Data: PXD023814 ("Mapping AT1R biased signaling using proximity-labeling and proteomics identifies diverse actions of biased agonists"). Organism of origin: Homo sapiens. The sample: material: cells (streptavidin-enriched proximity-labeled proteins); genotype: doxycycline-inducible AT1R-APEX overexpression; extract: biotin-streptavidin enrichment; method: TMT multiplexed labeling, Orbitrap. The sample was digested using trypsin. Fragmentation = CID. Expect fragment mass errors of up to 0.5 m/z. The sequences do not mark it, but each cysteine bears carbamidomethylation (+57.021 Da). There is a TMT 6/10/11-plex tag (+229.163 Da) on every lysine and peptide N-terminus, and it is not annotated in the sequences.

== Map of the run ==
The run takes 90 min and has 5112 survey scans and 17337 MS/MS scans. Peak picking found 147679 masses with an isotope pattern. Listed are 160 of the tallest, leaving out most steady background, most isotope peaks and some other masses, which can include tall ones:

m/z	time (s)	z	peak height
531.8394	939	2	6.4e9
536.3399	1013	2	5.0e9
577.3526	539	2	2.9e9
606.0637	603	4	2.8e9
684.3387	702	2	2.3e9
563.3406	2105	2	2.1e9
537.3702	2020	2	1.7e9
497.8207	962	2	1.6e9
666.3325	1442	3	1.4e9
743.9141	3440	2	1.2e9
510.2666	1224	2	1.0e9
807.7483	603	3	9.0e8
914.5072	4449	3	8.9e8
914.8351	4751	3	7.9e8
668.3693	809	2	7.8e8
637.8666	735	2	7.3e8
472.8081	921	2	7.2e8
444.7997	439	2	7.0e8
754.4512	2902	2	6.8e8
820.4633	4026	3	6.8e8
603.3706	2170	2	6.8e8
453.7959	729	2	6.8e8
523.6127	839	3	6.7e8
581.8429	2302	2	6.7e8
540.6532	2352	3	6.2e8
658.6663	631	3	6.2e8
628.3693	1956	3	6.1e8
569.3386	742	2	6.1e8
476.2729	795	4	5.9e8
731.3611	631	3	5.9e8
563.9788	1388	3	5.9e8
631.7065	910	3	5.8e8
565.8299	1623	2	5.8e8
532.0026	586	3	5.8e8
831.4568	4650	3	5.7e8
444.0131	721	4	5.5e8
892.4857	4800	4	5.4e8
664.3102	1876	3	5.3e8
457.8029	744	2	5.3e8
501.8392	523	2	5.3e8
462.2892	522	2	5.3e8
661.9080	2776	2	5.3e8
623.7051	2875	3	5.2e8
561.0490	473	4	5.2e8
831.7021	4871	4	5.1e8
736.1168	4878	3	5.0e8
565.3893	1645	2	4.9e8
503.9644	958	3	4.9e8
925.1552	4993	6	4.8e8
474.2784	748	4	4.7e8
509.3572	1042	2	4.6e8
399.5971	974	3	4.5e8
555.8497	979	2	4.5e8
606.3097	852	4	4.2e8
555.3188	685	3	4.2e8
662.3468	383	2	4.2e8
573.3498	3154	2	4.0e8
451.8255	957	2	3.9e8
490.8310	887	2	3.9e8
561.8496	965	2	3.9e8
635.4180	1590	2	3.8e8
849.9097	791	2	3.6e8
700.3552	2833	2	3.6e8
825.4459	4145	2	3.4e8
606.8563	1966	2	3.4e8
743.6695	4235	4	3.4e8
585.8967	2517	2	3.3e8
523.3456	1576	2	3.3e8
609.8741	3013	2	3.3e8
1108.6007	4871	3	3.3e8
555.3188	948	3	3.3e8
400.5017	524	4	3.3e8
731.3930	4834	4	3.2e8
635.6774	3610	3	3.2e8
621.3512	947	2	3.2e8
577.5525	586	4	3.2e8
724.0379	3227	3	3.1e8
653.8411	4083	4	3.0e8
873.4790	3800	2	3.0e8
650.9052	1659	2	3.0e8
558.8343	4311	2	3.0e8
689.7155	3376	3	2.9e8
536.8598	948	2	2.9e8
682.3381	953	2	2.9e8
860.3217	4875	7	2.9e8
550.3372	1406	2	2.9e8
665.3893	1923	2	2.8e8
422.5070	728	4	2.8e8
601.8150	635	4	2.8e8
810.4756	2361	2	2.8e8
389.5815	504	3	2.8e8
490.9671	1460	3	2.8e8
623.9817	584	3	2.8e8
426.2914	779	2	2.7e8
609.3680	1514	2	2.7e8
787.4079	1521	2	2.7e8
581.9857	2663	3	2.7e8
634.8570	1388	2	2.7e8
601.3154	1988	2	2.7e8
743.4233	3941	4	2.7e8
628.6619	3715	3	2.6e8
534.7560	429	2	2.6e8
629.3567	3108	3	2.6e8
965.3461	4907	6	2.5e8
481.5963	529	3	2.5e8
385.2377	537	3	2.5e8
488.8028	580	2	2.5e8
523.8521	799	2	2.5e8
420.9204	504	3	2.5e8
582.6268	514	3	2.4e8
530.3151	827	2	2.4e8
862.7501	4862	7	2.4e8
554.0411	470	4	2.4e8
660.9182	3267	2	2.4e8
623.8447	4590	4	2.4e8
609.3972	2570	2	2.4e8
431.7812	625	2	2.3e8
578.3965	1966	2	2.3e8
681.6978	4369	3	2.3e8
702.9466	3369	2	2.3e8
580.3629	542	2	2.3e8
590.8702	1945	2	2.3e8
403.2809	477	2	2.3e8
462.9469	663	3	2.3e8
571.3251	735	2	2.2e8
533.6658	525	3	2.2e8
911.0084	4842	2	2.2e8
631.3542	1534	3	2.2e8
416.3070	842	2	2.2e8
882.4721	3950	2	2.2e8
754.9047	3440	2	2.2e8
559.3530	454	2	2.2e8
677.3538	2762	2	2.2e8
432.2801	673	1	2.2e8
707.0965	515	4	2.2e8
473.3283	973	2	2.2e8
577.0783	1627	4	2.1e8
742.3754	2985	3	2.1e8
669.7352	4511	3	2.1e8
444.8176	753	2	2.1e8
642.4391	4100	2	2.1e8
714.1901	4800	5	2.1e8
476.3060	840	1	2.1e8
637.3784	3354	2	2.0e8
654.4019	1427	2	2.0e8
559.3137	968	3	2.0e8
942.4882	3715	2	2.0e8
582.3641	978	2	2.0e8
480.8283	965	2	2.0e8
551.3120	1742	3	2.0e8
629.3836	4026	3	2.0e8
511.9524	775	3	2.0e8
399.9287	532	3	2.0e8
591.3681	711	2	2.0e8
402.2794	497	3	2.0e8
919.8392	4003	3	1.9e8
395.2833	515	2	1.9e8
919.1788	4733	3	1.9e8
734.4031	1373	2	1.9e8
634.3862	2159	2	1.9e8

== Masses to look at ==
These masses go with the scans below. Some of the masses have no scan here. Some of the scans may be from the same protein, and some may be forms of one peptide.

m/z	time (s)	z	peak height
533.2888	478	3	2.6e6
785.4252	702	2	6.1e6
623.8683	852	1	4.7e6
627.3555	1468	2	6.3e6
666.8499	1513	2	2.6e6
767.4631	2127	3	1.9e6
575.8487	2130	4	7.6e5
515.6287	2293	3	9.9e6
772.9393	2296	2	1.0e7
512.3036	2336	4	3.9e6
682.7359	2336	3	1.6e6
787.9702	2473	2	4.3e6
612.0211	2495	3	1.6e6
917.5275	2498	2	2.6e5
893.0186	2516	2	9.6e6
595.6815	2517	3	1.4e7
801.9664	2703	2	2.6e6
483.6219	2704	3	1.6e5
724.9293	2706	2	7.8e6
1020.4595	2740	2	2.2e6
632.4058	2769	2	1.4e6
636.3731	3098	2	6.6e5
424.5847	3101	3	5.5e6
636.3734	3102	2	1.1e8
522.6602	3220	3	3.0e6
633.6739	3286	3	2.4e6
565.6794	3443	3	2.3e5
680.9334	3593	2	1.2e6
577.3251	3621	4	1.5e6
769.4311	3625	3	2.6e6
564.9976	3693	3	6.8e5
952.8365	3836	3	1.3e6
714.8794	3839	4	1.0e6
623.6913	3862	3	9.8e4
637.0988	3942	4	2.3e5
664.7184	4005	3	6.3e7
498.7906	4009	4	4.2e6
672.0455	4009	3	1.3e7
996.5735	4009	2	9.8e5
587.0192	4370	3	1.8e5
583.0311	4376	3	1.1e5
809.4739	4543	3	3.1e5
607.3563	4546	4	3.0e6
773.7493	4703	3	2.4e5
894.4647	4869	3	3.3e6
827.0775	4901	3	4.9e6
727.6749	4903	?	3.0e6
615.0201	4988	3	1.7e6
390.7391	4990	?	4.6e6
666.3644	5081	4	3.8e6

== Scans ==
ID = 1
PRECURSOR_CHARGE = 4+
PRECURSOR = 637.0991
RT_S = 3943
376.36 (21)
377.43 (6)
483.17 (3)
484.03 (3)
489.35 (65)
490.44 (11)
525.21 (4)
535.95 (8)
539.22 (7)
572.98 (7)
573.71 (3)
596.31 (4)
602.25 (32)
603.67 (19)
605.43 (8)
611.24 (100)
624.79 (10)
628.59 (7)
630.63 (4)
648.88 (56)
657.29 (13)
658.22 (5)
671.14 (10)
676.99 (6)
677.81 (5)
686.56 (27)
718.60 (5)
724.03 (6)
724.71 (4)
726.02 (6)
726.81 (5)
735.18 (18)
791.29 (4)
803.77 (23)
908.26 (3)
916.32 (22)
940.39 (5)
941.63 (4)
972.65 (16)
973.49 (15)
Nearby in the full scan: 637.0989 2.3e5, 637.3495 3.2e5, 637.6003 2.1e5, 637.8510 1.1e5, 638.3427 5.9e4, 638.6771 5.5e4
Fragment annotation: no ion series assigned
Hits: unidentified

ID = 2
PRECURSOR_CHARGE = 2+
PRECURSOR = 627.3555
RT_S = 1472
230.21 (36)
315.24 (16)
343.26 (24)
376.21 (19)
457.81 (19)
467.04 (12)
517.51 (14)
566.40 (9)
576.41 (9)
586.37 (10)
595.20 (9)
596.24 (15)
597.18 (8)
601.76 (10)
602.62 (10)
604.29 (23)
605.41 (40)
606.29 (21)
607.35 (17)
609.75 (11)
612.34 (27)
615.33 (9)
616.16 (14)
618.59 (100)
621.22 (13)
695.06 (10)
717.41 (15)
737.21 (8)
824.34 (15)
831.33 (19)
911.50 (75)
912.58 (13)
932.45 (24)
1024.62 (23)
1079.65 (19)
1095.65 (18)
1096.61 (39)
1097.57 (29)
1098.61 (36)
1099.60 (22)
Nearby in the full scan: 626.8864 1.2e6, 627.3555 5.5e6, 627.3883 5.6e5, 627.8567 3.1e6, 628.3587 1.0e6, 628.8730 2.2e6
Fragment annotation: 315.24 -> a1; 343.26 -> b1; 586.37 -> b4-H2O; 604.29 -> b4; 618.59 -> p-H2O++; 717.41 -> b5; 737.21 -> y6; 824.34 -> y7; 831.33 -> b6; 911.50 -> y8; 912.58 -> y8 isotope; 932.45 -> b7; 1079.65 -> b8
Hits:
- ISSSLNTFR (confidence 99%)
From: Tubulin-folding cofactor B (TBCB, Q99426)

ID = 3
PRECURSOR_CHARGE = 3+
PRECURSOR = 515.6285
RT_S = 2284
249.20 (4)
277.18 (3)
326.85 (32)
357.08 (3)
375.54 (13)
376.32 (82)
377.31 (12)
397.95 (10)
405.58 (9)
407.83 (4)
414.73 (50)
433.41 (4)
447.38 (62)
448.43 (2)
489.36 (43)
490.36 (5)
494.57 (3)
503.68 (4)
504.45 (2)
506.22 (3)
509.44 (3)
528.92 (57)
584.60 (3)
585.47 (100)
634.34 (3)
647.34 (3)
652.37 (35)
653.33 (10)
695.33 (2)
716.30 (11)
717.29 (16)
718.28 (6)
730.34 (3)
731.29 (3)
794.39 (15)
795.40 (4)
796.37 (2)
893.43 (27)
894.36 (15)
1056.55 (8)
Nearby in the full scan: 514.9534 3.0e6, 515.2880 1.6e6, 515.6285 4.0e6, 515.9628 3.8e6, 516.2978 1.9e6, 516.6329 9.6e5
Fragment annotation: 326.85 -> y3++; 376.32 -> y1; 377.31 -> y1 isotope; 397.95 -> b5++; 447.38 -> b6++; 489.36 -> y2; 490.36 -> y2 isotope; 528.92 -> b7++; 585.47 -> b8++; 634.34 -> y3-H2O; 647.34 -> b4; 652.37 -> y3; 653.33 -> y3 isotope; 794.39 -> b5; 795.40 -> b5 isotope; 893.43 -> b6; 894.36 -> b6 isotope; 1056.55 -> b7
Hits:
- NTSDFVYLK (confidence 99%)
From: Disks large homolog 1 (DLG1, Q12959)

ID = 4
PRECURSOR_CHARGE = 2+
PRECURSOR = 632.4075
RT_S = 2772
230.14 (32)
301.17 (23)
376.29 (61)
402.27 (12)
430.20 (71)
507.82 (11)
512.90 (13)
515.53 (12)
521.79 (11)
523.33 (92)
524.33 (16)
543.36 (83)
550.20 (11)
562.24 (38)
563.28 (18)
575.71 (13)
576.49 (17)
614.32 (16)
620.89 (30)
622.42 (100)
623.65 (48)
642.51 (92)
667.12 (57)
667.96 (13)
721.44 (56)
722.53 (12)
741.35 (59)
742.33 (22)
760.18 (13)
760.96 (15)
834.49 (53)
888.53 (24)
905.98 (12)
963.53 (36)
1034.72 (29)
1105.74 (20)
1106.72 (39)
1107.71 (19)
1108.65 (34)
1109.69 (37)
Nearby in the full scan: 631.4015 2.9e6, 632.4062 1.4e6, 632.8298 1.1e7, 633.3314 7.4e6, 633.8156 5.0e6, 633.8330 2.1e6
Fragment annotation: 301.17 -> b1; 376.29 -> y1; 402.27 -> a2; 430.20 -> b2; 523.33 -> y2; 524.33 -> y2 isotope; 543.36 -> b3; 622.42 -> y3; 642.51 -> b4; 721.44 -> y4; 722.53 -> y4 isotope; 741.35 -> b5; 742.33 -> b5 isotope; 834.49 -> y5; 888.53 -> b6; 963.53 -> y6
Hits:
- AELVVFK (confidence 99%)
From: Non-homologous end joining factor IFFO1 (IFFO1, Q0D2I5) (or a close relative)

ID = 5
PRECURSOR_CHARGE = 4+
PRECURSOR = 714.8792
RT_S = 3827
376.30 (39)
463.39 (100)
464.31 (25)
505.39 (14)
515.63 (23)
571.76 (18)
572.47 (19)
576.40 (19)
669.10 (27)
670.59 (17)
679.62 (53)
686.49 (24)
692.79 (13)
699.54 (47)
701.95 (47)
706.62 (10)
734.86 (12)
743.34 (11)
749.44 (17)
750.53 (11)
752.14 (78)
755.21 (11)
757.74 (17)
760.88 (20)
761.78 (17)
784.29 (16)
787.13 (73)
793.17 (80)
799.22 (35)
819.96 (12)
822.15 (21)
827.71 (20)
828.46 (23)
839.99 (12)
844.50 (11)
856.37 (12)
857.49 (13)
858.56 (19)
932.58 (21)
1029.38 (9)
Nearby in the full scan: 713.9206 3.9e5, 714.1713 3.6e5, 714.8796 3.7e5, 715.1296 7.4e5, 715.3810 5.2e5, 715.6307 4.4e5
Fragment annotation: 376.30 -> y1; 463.39 -> y2; 464.31 -> y2 isotope; 576.40 -> y3; 669.10 -> y11++; 679.62 -> b10++; 752.14 -> b11-H2O++; 760.88 -> b11++; 1029.38 -> b7
Hits:
- QQATQGWINTYPLSSGMSTISK (confidence 90%)
From: Phosphatidylinositol 4-kinase alpha (PI4KA, P42356)

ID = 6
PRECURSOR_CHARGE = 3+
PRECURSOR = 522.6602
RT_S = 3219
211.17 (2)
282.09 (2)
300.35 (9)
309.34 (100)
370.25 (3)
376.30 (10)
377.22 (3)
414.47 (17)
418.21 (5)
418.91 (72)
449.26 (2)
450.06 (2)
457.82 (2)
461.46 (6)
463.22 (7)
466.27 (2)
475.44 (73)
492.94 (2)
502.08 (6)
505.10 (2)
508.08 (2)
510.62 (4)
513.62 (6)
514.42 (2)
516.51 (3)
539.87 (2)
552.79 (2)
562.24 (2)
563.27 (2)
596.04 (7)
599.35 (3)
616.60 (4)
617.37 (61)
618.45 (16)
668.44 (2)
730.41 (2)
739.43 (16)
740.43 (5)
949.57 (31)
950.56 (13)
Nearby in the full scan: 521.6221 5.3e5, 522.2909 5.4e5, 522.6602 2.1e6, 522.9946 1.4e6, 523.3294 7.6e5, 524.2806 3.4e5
Fragment annotation: 309.34 -> y4++; 370.25 -> b5++; 376.30 -> y1; 377.22 -> y1 isotope; 414.47 -> y6++; 418.91 -> b6++; 463.22 -> y2; 466.27 -> b7-H2O++; 475.44 -> b7++; 552.79 -> b9++; 596.04 -> b10++; 599.35 -> y4-H2O; 617.37 -> y4; 618.45 -> y4 isotope; 668.44 -> b4; 730.41 -> y5; 739.43 -> b5; 740.43 -> b5 isotope; 949.57 -> b7; 950.56 -> b7 isotope
Hits:
- LPLDAPLPGSK (confidence 99%)
From: TBC1 domain family member 10A (TBC1D10A, Q9BXI6)

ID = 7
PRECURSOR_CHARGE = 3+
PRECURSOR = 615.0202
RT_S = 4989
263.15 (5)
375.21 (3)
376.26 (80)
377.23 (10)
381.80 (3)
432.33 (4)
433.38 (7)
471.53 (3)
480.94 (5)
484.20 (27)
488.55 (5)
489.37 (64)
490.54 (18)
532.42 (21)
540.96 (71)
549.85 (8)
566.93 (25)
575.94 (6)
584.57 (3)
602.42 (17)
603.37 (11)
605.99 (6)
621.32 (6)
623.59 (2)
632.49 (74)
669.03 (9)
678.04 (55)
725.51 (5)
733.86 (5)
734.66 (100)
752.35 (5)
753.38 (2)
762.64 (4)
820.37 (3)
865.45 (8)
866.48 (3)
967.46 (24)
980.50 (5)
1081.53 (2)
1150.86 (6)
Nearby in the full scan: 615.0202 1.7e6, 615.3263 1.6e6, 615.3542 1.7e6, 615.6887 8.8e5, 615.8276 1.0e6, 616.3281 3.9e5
Fragment annotation: 376.26 -> y1; 381.80 -> y4++; 432.33 -> y5++; 433.38 -> b5++; 480.94 -> y6-H2O++; 489.37 -> y2; 490.54 -> y2 isotope; 532.42 -> b7-H2O++; 540.96 -> b7++; 602.42 -> y3; 621.32 -> b8++; 669.03 -> b9-H2O++ or y9-NH3++; 678.04 -> b9++; 733.86 -> y10++; 734.66 -> b10++; 752.35 -> b4; 753.38 -> b4 isotope; 865.45 -> b5; 866.48 -> b5 isotope; 980.50 -> b6; 1081.53 -> b7
Hits:
- FIDFIDTCLIK (confidence 99%)
From: Misshapen-like kinase 1 (MINK1, Q8N4C8)

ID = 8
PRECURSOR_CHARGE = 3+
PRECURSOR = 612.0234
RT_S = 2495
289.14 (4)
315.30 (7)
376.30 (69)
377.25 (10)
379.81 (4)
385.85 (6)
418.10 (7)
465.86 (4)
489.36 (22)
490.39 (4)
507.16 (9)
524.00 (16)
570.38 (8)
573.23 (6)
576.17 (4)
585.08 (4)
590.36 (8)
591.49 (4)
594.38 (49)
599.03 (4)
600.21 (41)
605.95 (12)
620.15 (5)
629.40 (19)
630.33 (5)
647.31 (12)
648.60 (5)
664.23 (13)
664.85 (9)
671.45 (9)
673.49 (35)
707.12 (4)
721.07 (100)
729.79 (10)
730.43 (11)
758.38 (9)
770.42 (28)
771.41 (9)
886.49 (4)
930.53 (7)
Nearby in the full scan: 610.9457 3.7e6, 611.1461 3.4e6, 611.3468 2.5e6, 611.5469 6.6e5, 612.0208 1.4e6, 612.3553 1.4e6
Fragment annotation: 376.30 -> y1; 377.25 -> y1 isotope; 465.86 -> b6++; 489.36 -> y2; 490.39 -> y2 isotope; 524.00 -> y7-H2O++; 570.38 -> b3; 590.36 -> y3; 594.38 -> b8++; 629.40 -> y4-H2O; 630.33 -> y4-H2O isotope; 647.31 -> y4; 671.45 -> b4; 673.49 -> b10++; 721.07 -> b11-H2O++; 729.79 -> b11++; 758.38 -> y5-H2O; 770.42 -> b5; 771.41 -> b5 isotope; 886.49 -> y6-H2O; 930.53 -> b6
Hits:
- NLLTVCQEGTLK (confidence 99%)
From: Phosphatidylinositol 4-kinase alpha (PI4KA, P42356)

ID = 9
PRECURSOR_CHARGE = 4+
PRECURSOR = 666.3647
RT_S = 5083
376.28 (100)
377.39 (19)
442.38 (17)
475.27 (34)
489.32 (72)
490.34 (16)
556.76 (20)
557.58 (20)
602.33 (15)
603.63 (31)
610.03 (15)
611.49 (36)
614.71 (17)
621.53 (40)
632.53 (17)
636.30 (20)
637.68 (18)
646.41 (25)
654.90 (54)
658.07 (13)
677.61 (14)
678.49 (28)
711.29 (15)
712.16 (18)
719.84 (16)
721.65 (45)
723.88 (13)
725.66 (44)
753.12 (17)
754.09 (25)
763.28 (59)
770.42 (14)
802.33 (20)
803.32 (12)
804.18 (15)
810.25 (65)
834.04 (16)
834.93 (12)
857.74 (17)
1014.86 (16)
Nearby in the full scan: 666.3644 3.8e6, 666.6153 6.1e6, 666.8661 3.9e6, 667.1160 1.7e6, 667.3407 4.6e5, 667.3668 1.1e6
Fragment annotation: 376.28 -> y1; 377.39 -> y1 isotope; 489.32 -> y2 or b3; 602.33 -> b4; 611.49 -> y8++; 621.53 -> b9++; 636.30 -> y3; 654.90 -> y9++; 711.29 -> y10++; 721.65 -> b11++; 802.33 -> b6; 803.32 -> b6 isotope; 834.04 -> b13-H2O++; 857.74 -> y12++
Hits:
- STAISLFYELSENDLNFIK (confidence 99%)
From: Elongation factor 2 (EEF2, P13639)

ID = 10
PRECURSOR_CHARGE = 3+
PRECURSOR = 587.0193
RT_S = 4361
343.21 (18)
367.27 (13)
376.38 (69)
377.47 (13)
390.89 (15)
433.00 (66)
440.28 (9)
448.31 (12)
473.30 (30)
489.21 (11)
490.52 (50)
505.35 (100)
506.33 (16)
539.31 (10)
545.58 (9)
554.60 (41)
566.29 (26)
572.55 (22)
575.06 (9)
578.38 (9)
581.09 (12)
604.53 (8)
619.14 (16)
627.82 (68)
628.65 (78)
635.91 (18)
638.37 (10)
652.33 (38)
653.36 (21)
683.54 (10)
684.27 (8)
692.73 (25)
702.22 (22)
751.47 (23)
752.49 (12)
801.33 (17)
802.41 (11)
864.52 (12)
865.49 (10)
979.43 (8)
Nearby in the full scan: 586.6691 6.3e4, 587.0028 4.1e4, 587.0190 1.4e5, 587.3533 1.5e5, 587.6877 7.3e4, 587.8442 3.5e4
Fragment annotation: 343.21 -> b1; 367.27 -> b5-H2O++; 376.38 -> b5++ or y1; 390.89 -> y4++; 433.00 -> b6++; 440.28 -> b2; 448.31 -> y5++; 490.52 -> b7++; 505.35 -> y2; 506.33 -> y2 isotope; 554.60 -> b8++; 581.09 -> p-H2O+++; 627.82 -> b9++; 638.37 -> b4; 652.33 -> y3; 653.36 -> y3 isotope; 683.54 -> b10-H2O++; 751.47 -> b5; 752.49 -> b5 isotope; 864.52 -> b6; 979.43 -> b7
Hits:
- LPPTLLDQFEK (confidence 99%)
From: Disks large-associated protein 3 (DLGAP3, O95886)

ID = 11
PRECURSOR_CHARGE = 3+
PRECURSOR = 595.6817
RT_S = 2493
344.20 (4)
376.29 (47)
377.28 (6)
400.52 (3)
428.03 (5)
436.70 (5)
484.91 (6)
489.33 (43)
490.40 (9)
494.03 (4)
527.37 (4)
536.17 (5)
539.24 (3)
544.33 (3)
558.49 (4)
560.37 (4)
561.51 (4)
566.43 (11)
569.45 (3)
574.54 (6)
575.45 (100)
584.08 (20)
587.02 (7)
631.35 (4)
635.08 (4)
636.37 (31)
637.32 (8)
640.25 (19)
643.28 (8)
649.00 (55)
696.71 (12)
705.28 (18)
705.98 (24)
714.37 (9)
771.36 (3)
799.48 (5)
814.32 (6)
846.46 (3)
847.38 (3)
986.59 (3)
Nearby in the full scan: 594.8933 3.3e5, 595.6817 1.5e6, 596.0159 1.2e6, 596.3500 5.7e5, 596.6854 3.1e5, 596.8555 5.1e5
Fragment annotation: 376.29 -> y1; 436.70 -> b7++; 489.33 -> y2; 490.40 -> y2 isotope; 544.33 -> b3; 566.43 -> b9-H2O++; 575.45 -> b9++; 636.37 -> y3; 637.32 -> y3 isotope; 640.25 -> b10-H2O++ or b10-NH3++; 643.28 -> b4; 649.00 -> b10++; 705.28 -> b11++; 714.37 -> b5; 771.36 -> b6; 799.48 -> y4; 986.59 -> b8
Hits:
- SQVVAGTNYFIK (confidence 99%)
From: Cystatin-B (CSTB, P04080)

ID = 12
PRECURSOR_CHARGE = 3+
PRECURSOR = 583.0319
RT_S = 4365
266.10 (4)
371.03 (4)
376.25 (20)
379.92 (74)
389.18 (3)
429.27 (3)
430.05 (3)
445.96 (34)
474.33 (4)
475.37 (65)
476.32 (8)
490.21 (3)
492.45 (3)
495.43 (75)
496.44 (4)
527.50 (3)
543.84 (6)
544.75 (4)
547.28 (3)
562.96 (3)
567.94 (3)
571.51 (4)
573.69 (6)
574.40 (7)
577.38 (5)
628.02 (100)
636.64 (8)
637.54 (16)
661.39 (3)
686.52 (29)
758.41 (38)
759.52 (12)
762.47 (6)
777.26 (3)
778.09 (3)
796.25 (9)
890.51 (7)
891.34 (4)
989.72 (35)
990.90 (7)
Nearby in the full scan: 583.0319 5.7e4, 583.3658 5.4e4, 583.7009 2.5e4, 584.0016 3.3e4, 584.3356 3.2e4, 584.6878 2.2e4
Fragment annotation: 376.25 -> y1; 379.92 -> y5++; 429.27 -> y6++; 445.96 -> b6++; 475.37 -> y2; 476.32 -> y2 isotope; 495.43 -> b7++; 543.84 -> b8++; 574.40 -> y3; 628.02 -> b10-H2O++; 661.39 -> y4; 686.52 -> b11++; 758.41 -> y5; 759.52 -> y5 isotope; 890.51 -> b6; 891.34 -> b6 isotope; 989.72 -> b7; 990.90 -> b7 isotope
Hits:
- EASLFIVPSVVK (confidence 99%)
From: Krev interaction trapped protein 1 (KRIT1, O00522)

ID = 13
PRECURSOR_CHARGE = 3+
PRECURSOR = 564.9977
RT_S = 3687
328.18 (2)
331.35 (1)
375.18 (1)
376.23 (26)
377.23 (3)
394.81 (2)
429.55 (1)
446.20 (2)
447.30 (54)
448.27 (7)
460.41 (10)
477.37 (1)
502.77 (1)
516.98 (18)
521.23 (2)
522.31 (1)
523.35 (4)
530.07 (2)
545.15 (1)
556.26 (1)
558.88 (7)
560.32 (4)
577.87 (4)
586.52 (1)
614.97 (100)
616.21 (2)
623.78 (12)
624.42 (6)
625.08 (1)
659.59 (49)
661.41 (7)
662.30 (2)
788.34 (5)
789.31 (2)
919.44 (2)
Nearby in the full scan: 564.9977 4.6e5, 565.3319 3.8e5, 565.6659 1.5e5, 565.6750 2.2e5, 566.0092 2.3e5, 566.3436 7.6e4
Fragment annotation: 376.23 -> y1; 377.23 -> y1 isotope; 394.81 -> b5++; 447.30 -> y2; 448.27 -> y2 isotope; 460.41 -> b6++; 516.98 -> b7++; 560.32 -> y3; 614.97 -> b9-H2O++; 623.78 -> b9++; 659.59 -> b10++; 661.41 -> y4; 662.30 -> y4 isotope; 788.34 -> b5; 789.31 -> b5 isotope; 919.44 -> b6
Hits:
- DPAFQMITIAK (confidence 99%)
From: Syntaxin-binding protein 4 (STXBP4, Q6ZWJ1)

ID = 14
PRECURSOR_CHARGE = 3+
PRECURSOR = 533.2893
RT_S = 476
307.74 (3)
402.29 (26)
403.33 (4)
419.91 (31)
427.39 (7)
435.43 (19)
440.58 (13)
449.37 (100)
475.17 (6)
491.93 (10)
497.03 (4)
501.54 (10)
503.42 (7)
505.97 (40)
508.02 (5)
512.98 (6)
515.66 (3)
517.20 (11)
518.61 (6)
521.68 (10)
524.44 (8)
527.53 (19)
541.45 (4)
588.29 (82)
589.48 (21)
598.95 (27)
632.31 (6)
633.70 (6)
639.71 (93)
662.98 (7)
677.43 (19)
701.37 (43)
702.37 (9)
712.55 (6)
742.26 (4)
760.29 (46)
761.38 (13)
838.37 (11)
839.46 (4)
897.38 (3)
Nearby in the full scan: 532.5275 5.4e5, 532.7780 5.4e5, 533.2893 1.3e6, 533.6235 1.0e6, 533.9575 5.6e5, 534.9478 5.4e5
Fragment annotation: 402.29 -> y3 or b2; 419.91 -> y7++; 440.58 -> b6-H2O++ or b6-NH3++; 449.37 -> b6++; 503.42 -> a3; 505.97 -> b7++; 517.20 -> y4; 527.53 -> p-H2O+++; 541.45 -> b8++; 588.29 -> y5; 589.48 -> y5 isotope; 598.95 -> y10++ or b9++; 632.31 -> b4; 662.98 -> b10++; 701.37 -> y6; 702.37 -> y6 isotope; 712.55 -> b11++; 760.29 -> b5; 761.38 -> b5 isotope; 838.37 -> y7; 839.46 -> y7 isotope; 897.38 -> b6
Hits:
- TAETQHIADQVR (confidence 99%)
From: Cystatin-B (CSTB, P04080)

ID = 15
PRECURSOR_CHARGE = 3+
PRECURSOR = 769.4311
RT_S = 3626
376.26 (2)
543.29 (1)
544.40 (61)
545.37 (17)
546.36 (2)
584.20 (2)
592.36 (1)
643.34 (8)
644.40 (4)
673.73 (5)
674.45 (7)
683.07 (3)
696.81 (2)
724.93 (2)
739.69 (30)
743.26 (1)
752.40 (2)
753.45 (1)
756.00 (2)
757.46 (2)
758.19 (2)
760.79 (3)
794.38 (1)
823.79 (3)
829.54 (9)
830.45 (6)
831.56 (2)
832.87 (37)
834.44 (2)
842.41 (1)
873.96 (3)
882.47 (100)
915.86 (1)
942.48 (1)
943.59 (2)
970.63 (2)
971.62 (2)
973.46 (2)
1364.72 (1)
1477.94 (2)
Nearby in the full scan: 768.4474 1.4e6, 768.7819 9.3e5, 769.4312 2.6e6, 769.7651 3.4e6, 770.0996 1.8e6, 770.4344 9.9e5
Fragment annotation: 376.26 -> y1; 544.40 -> y3; 545.37 -> y3 isotope; 584.20 -> b3; 643.34 -> y4; 644.40 -> y4 isotope; 673.73 -> b10-H2O++; 683.07 -> b10++; 739.69 -> b11++; 829.54 -> y5; 832.87 -> b12++; 1364.72 -> b10; 1477.94 -> b11
Hits:
- QIIEEQSGSYIWVPAK (confidence 99%)
From: Disks large homolog 1 (DLG1, Q12959)

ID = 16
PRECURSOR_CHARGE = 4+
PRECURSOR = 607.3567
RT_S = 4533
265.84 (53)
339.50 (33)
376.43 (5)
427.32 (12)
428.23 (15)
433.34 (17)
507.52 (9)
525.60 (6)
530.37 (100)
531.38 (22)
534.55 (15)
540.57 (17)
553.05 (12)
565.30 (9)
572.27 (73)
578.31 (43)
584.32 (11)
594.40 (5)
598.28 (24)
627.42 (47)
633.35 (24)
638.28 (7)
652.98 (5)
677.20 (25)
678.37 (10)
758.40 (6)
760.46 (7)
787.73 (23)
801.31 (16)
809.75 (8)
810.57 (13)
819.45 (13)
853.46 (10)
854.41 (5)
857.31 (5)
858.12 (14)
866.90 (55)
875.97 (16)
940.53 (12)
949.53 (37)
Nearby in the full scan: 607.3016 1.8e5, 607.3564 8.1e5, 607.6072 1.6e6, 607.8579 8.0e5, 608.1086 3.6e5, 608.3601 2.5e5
Fragment annotation: 265.84 -> y3++; 339.50 -> y4++; 376.43 -> y1; 428.23 -> b2; 433.34 -> y2; 530.37 -> y3; 531.38 -> y3 isotope; 553.05 -> b9-H2O++; 652.98 -> y10++; 677.20 -> y4; 678.37 -> y4 isotope; 787.73 -> y13++; 819.45 -> b14++; 853.46 -> b6; 854.41 -> b6 isotope; 875.97 -> b15++; 949.53 -> b16++
Hits:
- VVPINTPTAAVDQTLFPGK (confidence 99%)
From: tRNA (34-2'-O)-methyltransferase regulator WDR6 (WDR6, Q9NNW5)

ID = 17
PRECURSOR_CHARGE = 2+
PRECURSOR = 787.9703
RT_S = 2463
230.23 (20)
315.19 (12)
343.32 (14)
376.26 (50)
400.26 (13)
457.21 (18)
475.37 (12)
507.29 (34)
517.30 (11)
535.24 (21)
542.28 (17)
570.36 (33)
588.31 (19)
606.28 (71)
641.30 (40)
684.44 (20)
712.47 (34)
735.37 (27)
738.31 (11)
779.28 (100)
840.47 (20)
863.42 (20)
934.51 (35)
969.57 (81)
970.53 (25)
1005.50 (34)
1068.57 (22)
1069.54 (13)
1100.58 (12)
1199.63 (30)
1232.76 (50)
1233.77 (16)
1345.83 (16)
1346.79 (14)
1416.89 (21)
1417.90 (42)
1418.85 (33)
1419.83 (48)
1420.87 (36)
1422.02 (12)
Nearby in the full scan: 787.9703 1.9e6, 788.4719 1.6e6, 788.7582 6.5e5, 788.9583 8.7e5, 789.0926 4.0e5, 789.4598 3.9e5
Fragment annotation: 376.26 -> y1; 457.21 -> y2-H2O; 475.37 -> y2; 507.29 -> a3; 517.30 -> b3-H2O; 535.24 -> b3; 570.36 -> y3-H2O; 588.31 -> b4-H2O or y3; 606.28 -> b4; 684.44 -> y4-NH3; 779.28 -> p-H2O++; 969.57 -> y7; 970.53 -> y7 isotope; 1100.58 -> b9; 1199.63 -> b10
Hits:
- SMSAPGNLLVK (confidence 99%)
From: Calcium/calmodulin-dependent protein kinase kinase 1 (CAMKK1, Q8N5S9)

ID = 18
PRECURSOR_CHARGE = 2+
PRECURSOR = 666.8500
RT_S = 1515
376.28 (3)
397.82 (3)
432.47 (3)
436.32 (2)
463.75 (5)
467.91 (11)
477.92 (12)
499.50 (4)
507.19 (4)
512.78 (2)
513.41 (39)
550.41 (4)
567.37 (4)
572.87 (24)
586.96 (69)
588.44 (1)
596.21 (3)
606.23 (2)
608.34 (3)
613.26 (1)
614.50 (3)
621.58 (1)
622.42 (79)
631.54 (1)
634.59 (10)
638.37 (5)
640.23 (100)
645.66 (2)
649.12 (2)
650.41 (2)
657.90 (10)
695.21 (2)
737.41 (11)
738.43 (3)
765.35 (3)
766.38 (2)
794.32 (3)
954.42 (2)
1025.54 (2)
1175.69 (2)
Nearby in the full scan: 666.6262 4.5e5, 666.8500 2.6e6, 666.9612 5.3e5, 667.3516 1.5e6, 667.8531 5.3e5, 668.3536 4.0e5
Fragment annotation: 397.82 -> b6++; 477.92 -> b7++; 513.41 -> b8++; 567.37 -> b3; 586.96 -> b9++; 596.21 -> y6; 622.42 -> b10++; 638.37 -> b4; 657.90 -> p-H2O++; 737.41 -> b5; 738.43 -> b5 isotope; 794.32 -> b6; 954.42 -> b7; 1025.54 -> b8
Hits:
- LSHAVGCAFAA (confidence 99%)
From: Protein numb homolog (NUMB, P49757) (or a close relative)

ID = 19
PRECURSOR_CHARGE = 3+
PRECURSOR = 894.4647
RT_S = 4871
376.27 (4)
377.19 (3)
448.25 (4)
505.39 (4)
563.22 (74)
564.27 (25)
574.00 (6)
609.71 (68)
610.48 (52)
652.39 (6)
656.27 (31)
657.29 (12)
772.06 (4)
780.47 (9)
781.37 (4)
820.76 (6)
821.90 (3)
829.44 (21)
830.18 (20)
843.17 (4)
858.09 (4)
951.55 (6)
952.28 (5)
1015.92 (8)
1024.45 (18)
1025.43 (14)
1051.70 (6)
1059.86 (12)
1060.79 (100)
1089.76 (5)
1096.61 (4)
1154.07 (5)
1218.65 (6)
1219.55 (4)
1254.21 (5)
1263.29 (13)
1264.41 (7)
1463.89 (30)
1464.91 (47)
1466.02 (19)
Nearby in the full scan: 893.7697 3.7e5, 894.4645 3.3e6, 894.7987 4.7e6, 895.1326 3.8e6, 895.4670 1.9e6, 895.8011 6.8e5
Fragment annotation: 376.27 -> y1; 448.25 -> b2; 505.39 -> y2; 563.22 -> b3; 564.27 -> b3 isotope; 609.71 -> b8++; 652.39 -> y3; 772.06 -> b11++; 780.47 -> y4; 781.37 -> y4 isotope; 829.44 -> b12++; 951.55 -> b14++; 1015.92 -> b15++; 1024.45 -> y6; 1025.43 -> y6 isotope; 1059.86 -> y15++; 1218.65 -> b8; 1219.55 -> b8 isotope; 1463.89 -> y10
Hits:
- FADTRPWDPLNDMIQFEK (confidence 99%)
From: Oxysterol-binding protein-related protein 8 (OSBPL8, Q9BZF1)

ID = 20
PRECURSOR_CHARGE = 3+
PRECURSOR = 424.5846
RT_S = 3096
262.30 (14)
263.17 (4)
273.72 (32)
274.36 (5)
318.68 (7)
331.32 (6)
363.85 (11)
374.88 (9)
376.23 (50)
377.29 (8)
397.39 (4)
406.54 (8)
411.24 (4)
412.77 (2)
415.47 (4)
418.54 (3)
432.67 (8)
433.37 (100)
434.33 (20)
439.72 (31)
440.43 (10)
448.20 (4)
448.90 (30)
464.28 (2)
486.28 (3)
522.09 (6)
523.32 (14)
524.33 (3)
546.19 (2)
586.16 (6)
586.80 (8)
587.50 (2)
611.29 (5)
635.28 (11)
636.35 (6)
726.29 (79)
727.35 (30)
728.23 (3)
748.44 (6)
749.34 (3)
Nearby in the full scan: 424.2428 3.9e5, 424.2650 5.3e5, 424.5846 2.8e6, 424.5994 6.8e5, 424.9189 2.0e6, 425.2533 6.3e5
Fragment annotation: 273.72 -> y3++; 331.32 -> y4++; 363.85 -> b4++; 376.23 -> y1; 433.37 -> y2; 434.33 -> y2 isotope; 448.20 -> y6++; 448.90 -> b6++; 464.28 -> b2; 611.29 -> b3; 726.29 -> b4; 727.35 -> b4 isotope
Hits:
- FSFDLGK (confidence 99%)
From: Peptidyl-prolyl cis-trans isomerase FKBP4 (FKBP4, Q02790)

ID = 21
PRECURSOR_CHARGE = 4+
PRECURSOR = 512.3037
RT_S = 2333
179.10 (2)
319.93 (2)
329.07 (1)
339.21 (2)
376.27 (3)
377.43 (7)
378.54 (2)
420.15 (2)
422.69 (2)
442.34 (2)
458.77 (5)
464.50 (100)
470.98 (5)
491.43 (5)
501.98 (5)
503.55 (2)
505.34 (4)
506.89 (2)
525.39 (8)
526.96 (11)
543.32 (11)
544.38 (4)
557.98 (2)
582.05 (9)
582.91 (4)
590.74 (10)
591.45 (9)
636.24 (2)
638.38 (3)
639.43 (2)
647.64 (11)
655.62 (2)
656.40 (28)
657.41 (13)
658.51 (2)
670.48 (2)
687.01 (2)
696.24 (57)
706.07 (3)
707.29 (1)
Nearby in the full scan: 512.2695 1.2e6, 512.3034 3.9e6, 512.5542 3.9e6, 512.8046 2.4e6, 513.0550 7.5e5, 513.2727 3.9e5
Fragment annotation: 376.27 -> y1; 422.69 -> y5++; 464.50 -> y10+++; 491.43 -> y6++; 505.34 -> y2; 525.39 -> b3-H2O; 526.96 -> y7++; 543.32 -> b3; 544.38 -> b3 isotope; 582.05 -> y8-H2O++; 590.74 -> y8++; 647.64 -> y9++; 656.40 -> b4; 657.41 -> b4 isotope; 670.48 -> b10++; 696.24 -> y10++; 706.07 -> b11++
Hits:
- VLTLPLQAHHAMEK (confidence 99%)
From: Adiponectin receptor protein 1 (ADIPOR1, Q96A54)

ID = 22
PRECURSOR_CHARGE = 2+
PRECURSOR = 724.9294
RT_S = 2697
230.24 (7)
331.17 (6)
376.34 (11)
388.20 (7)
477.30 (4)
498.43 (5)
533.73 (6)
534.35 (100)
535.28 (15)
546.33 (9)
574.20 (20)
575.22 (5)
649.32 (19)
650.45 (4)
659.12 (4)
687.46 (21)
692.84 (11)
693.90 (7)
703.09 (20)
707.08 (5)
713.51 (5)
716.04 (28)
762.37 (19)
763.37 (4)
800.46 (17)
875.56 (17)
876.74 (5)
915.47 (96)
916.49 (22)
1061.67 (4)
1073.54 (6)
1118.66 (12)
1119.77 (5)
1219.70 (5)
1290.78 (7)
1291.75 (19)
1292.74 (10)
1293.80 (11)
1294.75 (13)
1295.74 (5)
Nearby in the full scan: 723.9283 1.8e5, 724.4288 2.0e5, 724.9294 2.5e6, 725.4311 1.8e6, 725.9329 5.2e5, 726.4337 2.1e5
Fragment annotation: 331.17 -> b1; 376.34 -> y1; 388.20 -> b2; 477.30 -> y2; 534.35 -> y3; 535.28 -> y3 isotope; 546.33 -> a3; 574.20 -> b3; 575.22 -> b3 isotope; 649.32 -> y4; 650.45 -> y4 isotope; 687.46 -> b4; 716.04 -> p-H2O++; 762.37 -> y5; 763.37 -> y5 isotope; 800.46 -> b5; 875.56 -> y6; 876.74 -> y6 isotope; 915.47 -> b6; 916.49 -> b6 isotope; 1061.67 -> y7; 1073.54 -> b8; 1118.66 -> y8; 1119.77 -> y8 isotope
Hits:
- TGWLLDGTK (confidence 99%)
From: Peptidyl-prolyl cis-trans isomerase FKBP4 (FKBP4, Q02790)

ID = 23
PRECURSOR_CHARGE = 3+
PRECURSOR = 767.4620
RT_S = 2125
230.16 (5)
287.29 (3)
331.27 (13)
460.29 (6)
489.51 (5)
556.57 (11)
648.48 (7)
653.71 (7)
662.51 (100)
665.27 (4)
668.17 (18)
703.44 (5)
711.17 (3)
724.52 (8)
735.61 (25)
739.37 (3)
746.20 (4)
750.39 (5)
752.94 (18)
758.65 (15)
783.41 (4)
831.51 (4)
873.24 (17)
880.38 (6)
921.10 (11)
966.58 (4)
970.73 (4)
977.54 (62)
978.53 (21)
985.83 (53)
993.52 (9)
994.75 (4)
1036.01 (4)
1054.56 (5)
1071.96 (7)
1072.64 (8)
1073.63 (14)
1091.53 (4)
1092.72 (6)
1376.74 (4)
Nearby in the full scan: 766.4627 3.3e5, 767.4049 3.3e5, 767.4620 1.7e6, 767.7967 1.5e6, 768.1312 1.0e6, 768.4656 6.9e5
Fragment annotation: 331.27 -> b1; 460.29 -> y4; 489.51 -> y9++; 556.57 -> b3; 662.51 -> b8++; 668.17 -> y10++; 711.17 -> b9++; 724.52 -> y11++ or a5; 735.61 -> b5-NH3; 783.41 -> y7; 873.24 -> y14++; 880.38 -> y8; 921.10 -> b13++; 966.58 -> b7; 970.73 -> b14++; 977.54 -> y9; 978.53 -> y9 isotope; 985.83 -> y16++
Hits:
- TPQPVTIKPPPPEVVSR (confidence 99%)
From: Protein CASC3 (CASC3, O15234)

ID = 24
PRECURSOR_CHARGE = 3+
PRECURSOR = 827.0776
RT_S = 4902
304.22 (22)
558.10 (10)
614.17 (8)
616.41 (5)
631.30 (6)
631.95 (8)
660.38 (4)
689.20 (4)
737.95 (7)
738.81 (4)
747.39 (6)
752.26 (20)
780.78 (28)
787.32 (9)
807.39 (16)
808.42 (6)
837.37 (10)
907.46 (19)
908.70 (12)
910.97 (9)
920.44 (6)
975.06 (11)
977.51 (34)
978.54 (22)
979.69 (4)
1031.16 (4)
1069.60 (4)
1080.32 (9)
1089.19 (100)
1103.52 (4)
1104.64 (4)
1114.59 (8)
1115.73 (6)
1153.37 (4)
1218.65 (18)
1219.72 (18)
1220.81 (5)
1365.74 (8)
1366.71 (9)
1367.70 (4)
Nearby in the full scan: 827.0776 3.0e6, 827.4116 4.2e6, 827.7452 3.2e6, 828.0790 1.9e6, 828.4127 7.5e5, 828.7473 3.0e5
Fragment annotation: 304.22 -> y2; 558.10 -> y9++; 616.41 -> b3; 631.30 -> y10++; 660.38 -> y5; 689.20 -> y11++; 747.39 -> b4; 752.26 -> b10++; 780.78 -> b11++; 787.32 -> y13++; 807.39 -> y6; 808.42 -> y6 isotope; 837.37 -> b12++; 907.46 -> b5; 920.44 -> y7; 977.51 -> y8; 978.54 -> y8 isotope; 1031.16 -> b15++; 1103.52 -> b7; 1104.64 -> b7 isotope; 1114.59 -> y9; 1115.73 -> y9 isotope; 1153.37 -> b17++; 1218.65 -> b8; 1365.74 -> b9
Hits:
- LLCMCPVDFHGIFQLDER (confidence 99%)
From: Phosphatidylinositol 4-kinase alpha (PI4KA, P42356)

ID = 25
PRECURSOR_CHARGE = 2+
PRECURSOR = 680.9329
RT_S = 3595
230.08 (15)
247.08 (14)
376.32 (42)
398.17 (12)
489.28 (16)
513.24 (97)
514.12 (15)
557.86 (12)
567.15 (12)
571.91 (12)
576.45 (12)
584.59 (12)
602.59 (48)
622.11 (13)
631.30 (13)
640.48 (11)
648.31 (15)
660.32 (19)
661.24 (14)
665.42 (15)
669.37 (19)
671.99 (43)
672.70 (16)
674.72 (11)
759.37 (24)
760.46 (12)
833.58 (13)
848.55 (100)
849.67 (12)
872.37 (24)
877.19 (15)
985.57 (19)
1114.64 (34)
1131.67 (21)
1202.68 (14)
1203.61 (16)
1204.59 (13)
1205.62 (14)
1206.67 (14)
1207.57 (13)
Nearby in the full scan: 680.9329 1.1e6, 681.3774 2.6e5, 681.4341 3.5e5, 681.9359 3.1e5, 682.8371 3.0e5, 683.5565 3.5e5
Fragment annotation: 376.32 -> y1; 398.17 -> b2; 489.28 -> y2; 513.24 -> b3; 514.12 -> b3 isotope; 602.59 -> y3; 660.32 -> b4; 671.99 -> p-H2O++; 759.37 -> b5; 760.46 -> b5 isotope; 848.55 -> y5; 849.67 -> y5 isotope; 872.37 -> b6; 985.57 -> b7
Hits:
- PADFVLLK (confidence 99%)
From: Misshapen-like kinase 1 (MINK1, Q8N4C8)

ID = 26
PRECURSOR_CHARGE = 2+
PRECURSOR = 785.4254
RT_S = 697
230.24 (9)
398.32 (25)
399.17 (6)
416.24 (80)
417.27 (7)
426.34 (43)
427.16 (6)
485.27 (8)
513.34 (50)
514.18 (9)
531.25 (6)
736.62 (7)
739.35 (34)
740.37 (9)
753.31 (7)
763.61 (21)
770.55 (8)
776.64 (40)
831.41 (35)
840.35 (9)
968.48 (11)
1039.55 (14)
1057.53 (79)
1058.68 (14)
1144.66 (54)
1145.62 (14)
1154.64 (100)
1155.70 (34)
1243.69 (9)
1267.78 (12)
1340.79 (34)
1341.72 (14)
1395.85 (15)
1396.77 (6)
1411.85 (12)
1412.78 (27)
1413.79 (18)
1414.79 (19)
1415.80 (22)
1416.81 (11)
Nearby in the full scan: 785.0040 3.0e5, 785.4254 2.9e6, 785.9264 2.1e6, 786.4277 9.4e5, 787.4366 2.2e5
Fragment annotation: 398.32 -> a2; 416.24 -> y3; 417.27 -> y3 isotope; 426.34 -> b2; 427.16 -> b2 isotope; 485.27 -> a3; 513.34 -> b3; 514.18 -> b3 isotope; 531.25 -> y4; 739.35 -> b5; 740.37 -> b5 isotope; 776.64 -> p-H2O++; 831.41 -> y7; 840.35 -> b6; 968.48 -> b7; 1039.55 -> b8; 1057.53 -> y9; 1058.68 -> y9 isotope; 1144.66 -> y10; 1145.62 -> y10 isotope; 1154.64 -> b9; 1155.70 -> b9 isotope; 1243.69 -> y11; 1267.78 -> b10; 1395.85 -> b11; 1396.77 -> b11 isotope
Hits:
- PVSPETQADLQR (confidence 99%)
From: NHS-like protein 3 (NHSL3, Q9P206)

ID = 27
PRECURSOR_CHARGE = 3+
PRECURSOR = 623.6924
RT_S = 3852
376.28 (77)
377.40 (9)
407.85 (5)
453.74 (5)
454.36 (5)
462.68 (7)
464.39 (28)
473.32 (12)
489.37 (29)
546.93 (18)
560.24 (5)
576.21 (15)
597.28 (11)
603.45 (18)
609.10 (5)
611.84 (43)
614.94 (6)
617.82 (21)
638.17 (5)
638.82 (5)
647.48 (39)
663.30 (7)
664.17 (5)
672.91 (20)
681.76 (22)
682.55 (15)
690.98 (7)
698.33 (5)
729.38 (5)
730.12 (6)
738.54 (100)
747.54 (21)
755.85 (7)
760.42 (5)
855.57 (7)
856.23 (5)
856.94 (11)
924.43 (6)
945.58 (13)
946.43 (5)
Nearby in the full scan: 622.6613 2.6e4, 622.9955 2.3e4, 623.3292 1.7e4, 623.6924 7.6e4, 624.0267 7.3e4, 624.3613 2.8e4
Fragment annotation: 376.28 -> y1; 377.40 -> y1 isotope; 462.68 -> y6++; 464.39 -> b6-H2O++; 473.32 -> b6++; 489.37 -> y2; 546.93 -> b7++; 576.21 -> y3; 647.48 -> b9++; 663.30 -> y4; 681.76 -> b10-H2O++; 690.98 -> b10++; 738.54 -> b11-H2O++; 747.54 -> b11++; 755.85 -> y11++; 760.42 -> y5-NH3; 924.43 -> y6; 945.58 -> b6; 946.43 -> b6 isotope
Hits:
- EVCITIFNSSIK (confidence 99%)
From: Interferon gamma receptor 1 (IFNGR1, P15260)

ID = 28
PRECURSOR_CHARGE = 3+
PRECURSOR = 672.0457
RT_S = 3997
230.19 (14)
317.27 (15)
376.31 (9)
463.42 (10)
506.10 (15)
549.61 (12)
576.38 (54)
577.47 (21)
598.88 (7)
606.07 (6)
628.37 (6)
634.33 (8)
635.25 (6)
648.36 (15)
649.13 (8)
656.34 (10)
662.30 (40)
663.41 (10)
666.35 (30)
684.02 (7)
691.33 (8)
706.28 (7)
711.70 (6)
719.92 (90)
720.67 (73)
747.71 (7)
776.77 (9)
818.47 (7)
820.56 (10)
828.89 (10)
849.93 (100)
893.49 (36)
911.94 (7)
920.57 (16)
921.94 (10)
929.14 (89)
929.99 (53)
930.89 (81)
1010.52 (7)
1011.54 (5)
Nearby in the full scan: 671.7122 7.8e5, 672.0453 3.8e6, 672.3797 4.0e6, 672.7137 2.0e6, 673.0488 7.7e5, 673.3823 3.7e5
Fragment annotation: 317.27 -> b1; 376.31 -> y1; 463.42 -> y2; 506.10 -> y7++; 549.61 -> y8++; 576.38 -> y3; 577.47 -> y3 isotope; 598.88 -> y9++; 634.33 -> y10++; 648.36 -> b4; 666.35 -> p-H2O+++; 684.02 -> y11++; 719.92 -> b12++; 776.77 -> b13++; 818.47 -> b6; 849.93 -> y14++; 1010.52 -> y7; 1011.54 -> y7 isotope
Hits:
- SPFSVAVSPSLDLSK + a sodium ion in place of a proton (+21.982 Da) (site open) (confidence 90%)
From: Filamin-A (FLNA, P21333)

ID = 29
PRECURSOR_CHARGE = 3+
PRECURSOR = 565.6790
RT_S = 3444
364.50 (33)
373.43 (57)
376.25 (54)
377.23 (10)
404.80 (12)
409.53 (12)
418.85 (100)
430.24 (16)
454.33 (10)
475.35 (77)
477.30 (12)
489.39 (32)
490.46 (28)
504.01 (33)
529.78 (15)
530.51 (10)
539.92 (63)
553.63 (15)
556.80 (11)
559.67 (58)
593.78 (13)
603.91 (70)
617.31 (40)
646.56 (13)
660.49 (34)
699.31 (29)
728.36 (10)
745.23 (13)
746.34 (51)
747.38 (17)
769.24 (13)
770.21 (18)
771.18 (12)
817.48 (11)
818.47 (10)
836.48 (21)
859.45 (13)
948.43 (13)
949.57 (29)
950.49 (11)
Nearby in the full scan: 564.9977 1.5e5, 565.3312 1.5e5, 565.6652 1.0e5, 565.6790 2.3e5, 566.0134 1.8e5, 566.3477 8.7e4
Fragment annotation: 376.25 -> y1; 377.23 -> y1 isotope; 418.85 -> b5++; 430.24 -> y5++; 475.35 -> b6++; 489.39 -> y2; 539.92 -> b7++; 559.67 -> p-H2O+++; 603.91 -> b8++; 617.31 -> y3; 660.49 -> b9++; 699.31 -> b4; 728.36 -> y4-H2O; 746.34 -> y4; 747.38 -> y4 isotope; 836.48 -> b5; 859.45 -> y5; 949.57 -> b6; 950.49 -> b6 isotope
Hits:
- NILEHLEQLK (confidence 99%)
From: Isoform 2 of H(+)/Cl(-) exchange transporter 3 (CLCN3, P51790-2)

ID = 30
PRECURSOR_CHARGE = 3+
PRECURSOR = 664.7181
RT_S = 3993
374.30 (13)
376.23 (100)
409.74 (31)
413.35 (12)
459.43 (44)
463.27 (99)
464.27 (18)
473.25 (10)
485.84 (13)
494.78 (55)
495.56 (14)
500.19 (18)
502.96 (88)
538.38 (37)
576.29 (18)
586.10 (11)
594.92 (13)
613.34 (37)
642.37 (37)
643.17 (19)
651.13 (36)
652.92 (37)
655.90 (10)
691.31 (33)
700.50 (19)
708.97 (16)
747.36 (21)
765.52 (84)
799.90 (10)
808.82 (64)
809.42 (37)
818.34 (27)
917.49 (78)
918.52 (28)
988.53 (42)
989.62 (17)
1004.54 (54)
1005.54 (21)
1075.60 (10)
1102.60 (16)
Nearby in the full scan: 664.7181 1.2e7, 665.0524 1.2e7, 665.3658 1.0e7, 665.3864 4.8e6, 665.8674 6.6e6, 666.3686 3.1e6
Against scan 28, the neutral mass is about 21.98 Da lighter. Shared peaks include scan 28's b6, y1, y2 and y3. Shifted by that mass, divided by the ion's charge: scan 28's b12++ to 708.97, b13++ to 765.52, y7 to 988.53, y7++ to 494.78, y8++ to 538.38.
Fragment annotation: 374.30 -> b5++; 376.23 -> y1; 459.43 -> b7++; 463.27 -> y2; 464.27 -> y2 isotope; 485.84 -> y7-H2O++; 494.78 -> y7++; 502.96 -> b8++; 538.38 -> y8++; 576.29 -> y3; 594.92 -> b10++; 642.37 -> b11-H2O++; 651.13 -> b11++; 691.31 -> y4; 708.97 -> b12++; 747.36 -> b5; 765.52 -> b13++; 799.90 -> b14-H2O++; 808.82 -> b14++; 818.34 -> b6; 917.49 -> b7; 918.52 -> b7 isotope; 988.53 -> y7; 989.62 -> y7 isotope; 1004.54 -> b8; 1005.54 -> b8 isotope; 1075.60 -> y8
Hits:
- SPFSVAVSPSLDLSK (confidence 99%)
From: Filamin-A (FLNA, P21333)

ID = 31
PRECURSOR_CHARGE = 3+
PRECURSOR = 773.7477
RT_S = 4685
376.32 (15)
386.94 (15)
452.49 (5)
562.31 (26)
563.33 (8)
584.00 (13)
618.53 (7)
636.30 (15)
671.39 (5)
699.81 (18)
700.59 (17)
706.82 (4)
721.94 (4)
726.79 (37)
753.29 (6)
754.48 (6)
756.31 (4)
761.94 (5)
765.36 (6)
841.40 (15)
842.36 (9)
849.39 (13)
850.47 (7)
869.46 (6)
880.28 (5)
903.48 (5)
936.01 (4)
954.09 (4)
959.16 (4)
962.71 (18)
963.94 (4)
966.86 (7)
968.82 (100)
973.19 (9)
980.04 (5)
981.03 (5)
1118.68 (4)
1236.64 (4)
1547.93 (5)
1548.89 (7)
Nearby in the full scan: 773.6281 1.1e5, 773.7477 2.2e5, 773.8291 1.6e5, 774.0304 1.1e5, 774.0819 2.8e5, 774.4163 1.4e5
Fragment annotation: no ion series assigned
Hits: unassigned

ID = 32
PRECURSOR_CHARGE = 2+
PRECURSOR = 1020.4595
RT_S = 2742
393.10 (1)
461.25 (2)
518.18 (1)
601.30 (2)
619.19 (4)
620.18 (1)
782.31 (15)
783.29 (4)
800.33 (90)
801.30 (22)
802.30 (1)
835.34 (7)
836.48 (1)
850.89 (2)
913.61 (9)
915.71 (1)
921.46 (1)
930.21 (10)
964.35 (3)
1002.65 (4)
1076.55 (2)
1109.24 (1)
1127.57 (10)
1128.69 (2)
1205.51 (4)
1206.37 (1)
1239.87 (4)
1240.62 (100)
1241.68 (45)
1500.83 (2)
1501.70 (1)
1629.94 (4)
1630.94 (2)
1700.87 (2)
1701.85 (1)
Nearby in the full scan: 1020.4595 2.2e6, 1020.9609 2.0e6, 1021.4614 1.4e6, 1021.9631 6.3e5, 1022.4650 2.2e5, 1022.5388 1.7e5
Fragment annotation: 782.31 -> y7-H2O; 783.29 -> y7-H2O isotope; 800.33 -> y7; 801.30 -> y7 isotope; 835.34 -> b6; 836.48 -> b6 isotope; 913.61 -> y8; 964.35 -> b7; 1127.57 -> b8; 1128.69 -> b8 isotope; 1205.51 -> y10; 1206.37 -> y10 isotope; 1240.62 -> b9; 1241.68 -> b9 isotope; 1500.83 -> b11; 1501.70 -> b11 isotope; 1629.94 -> b12; 1630.94 -> b12 isotope; 1700.87 -> b13; 1701.85 -> b13 isotope
Hits:
- DGSCSVEYIPYEAGTY (confidence 90%)
From: Filamin-A (FLNA, P21333)

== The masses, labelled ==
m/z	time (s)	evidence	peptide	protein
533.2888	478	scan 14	TAETQHIADQVR	CSTB
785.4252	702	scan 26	PVSPETQADLQR	NHSL3
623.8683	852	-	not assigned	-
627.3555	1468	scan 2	ISSSLNTFR	TBCB
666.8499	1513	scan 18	LSHAVGCAFAA	NUMB (or a close relative)
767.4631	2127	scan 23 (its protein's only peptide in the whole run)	TPQPVTIKPPPPEVVSR	CASC3 (rests on one peptide)
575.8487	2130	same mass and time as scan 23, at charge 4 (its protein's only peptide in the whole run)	TPQPVTIKPPPPEVVSR	CASC3 (rests on one peptide)
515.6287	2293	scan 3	NTSDFVYLK	DLG1
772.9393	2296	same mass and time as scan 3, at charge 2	NTSDFVYLK	DLG1
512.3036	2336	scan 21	VLTLPLQAHHAMEK	ADIPOR1
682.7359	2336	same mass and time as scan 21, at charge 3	VLTLPLQAHHAMEK	ADIPOR1
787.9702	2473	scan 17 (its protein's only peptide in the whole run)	SMSAPGNLLVK	CAMKK1 (rests on one peptide)
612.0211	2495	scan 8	NLLTVCQEGTLK	PI4KA
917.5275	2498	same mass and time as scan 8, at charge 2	NLLTVCQEGTLK	PI4KA
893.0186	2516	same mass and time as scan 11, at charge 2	SQVVAGTNYFIK	CSTB
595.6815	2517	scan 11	SQVVAGTNYFIK	CSTB
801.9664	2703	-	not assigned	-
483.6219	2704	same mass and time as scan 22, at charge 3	TGWLLDGTK	FKBP4
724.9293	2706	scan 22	TGWLLDGTK	FKBP4
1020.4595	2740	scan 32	DGSCSVEYIPYEAGTY	FLNA
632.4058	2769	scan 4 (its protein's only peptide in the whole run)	AELVVFK	IFFO1 (or a close relative) (rests on one peptide)
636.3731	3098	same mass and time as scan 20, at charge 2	FSFDLGK	FKBP4
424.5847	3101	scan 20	FSFDLGK	FKBP4
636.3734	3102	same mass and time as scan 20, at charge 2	FSFDLGK	FKBP4
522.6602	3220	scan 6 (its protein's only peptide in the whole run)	LPLDAPLPGSK	TBC1D10A (rests on one peptide)
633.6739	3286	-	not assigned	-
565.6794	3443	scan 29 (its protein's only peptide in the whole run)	NILEHLEQLK	CLCN3 (rests on one peptide)
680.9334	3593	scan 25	PADFVLLK	MINK1
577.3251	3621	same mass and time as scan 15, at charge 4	QIIEEQSGSYIWVPAK	DLG1
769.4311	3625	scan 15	QIIEEQSGSYIWVPAK	DLG1
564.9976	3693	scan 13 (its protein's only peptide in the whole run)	DPAFQMITIAK	STXBP4 (rests on one peptide)
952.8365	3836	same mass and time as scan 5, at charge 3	QQATQGWINTYPLSSGMSTISK	PI4KA
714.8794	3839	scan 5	QQATQGWINTYPLSSGMSTISK	PI4KA
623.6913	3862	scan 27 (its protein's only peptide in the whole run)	EVCITIFNSSIK	IFNGR1 (rests on one peptide)
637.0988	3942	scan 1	not assigned	-
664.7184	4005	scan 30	SPFSVAVSPSLDLSK	FLNA
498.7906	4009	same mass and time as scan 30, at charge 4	SPFSVAVSPSLDLSK	FLNA
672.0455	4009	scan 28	SPFSVAVSPSLDLSK with a sodium ion in place of a proton (+21.982 Da); the site is not settled	FLNA
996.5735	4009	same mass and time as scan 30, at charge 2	SPFSVAVSPSLDLSK	FLNA
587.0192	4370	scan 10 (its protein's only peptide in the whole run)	LPPTLLDQFEK	DLGAP3 (rests on one peptide)
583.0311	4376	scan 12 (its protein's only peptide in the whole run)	EASLFIVPSVVK	KRIT1 (rests on one peptide)
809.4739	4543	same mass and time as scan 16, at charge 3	VVPINTPTAAVDQTLFPGK	WDR6
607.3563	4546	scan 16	VVPINTPTAAVDQTLFPGK	WDR6
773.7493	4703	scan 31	not assigned	-
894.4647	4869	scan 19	FADTRPWDPLNDMIQFEK	OSBPL8
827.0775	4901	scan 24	LLCMCPVDFHGIFQLDER	PI4KA
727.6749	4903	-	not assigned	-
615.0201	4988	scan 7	FIDFIDTCLIK	MINK1
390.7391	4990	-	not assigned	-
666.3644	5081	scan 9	STAISLFYELSENDLNFIK	EEF2

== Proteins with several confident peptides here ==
- Scans 3 and 15: 2 peptides of Disks large homolog 1 (DLG1, Q12959). These scans cover residues 393-401 and 886-901 of its 904 residues.
- Scans 5, 8 and 24: 3 peptides of Phosphatidylinositol 4-kinase alpha (PI4KA, P42356). These scans cover residues 56-73, 241-252 and 1446-1467 of its 2102 residues.
- Scans 7 and 25: 2 peptides of Misshapen-like kinase 1 (MINK1, Q8N4C8). These scans cover residues 262-272 and 799-806 of its 1332 residues.
- Scans 11 and 14: 2 peptides of Cystatin-B (CSTB, P04080). These scans cover residues 13-24 and 45-56 of its 98 residues.
- Scans 20 and 22: 2 peptides of Peptidyl-prolyl cis-trans isomerase FKBP4 (FKBP4, Q02790). These scans cover residues 58-66 and 77-83 of its 459 residues.
- Scans 28, 30 and 32: 2 peptides of Filamin-A (FLNA, P21333). These scans cover residues 959-973 and 1407-1422 of its 2647 residues.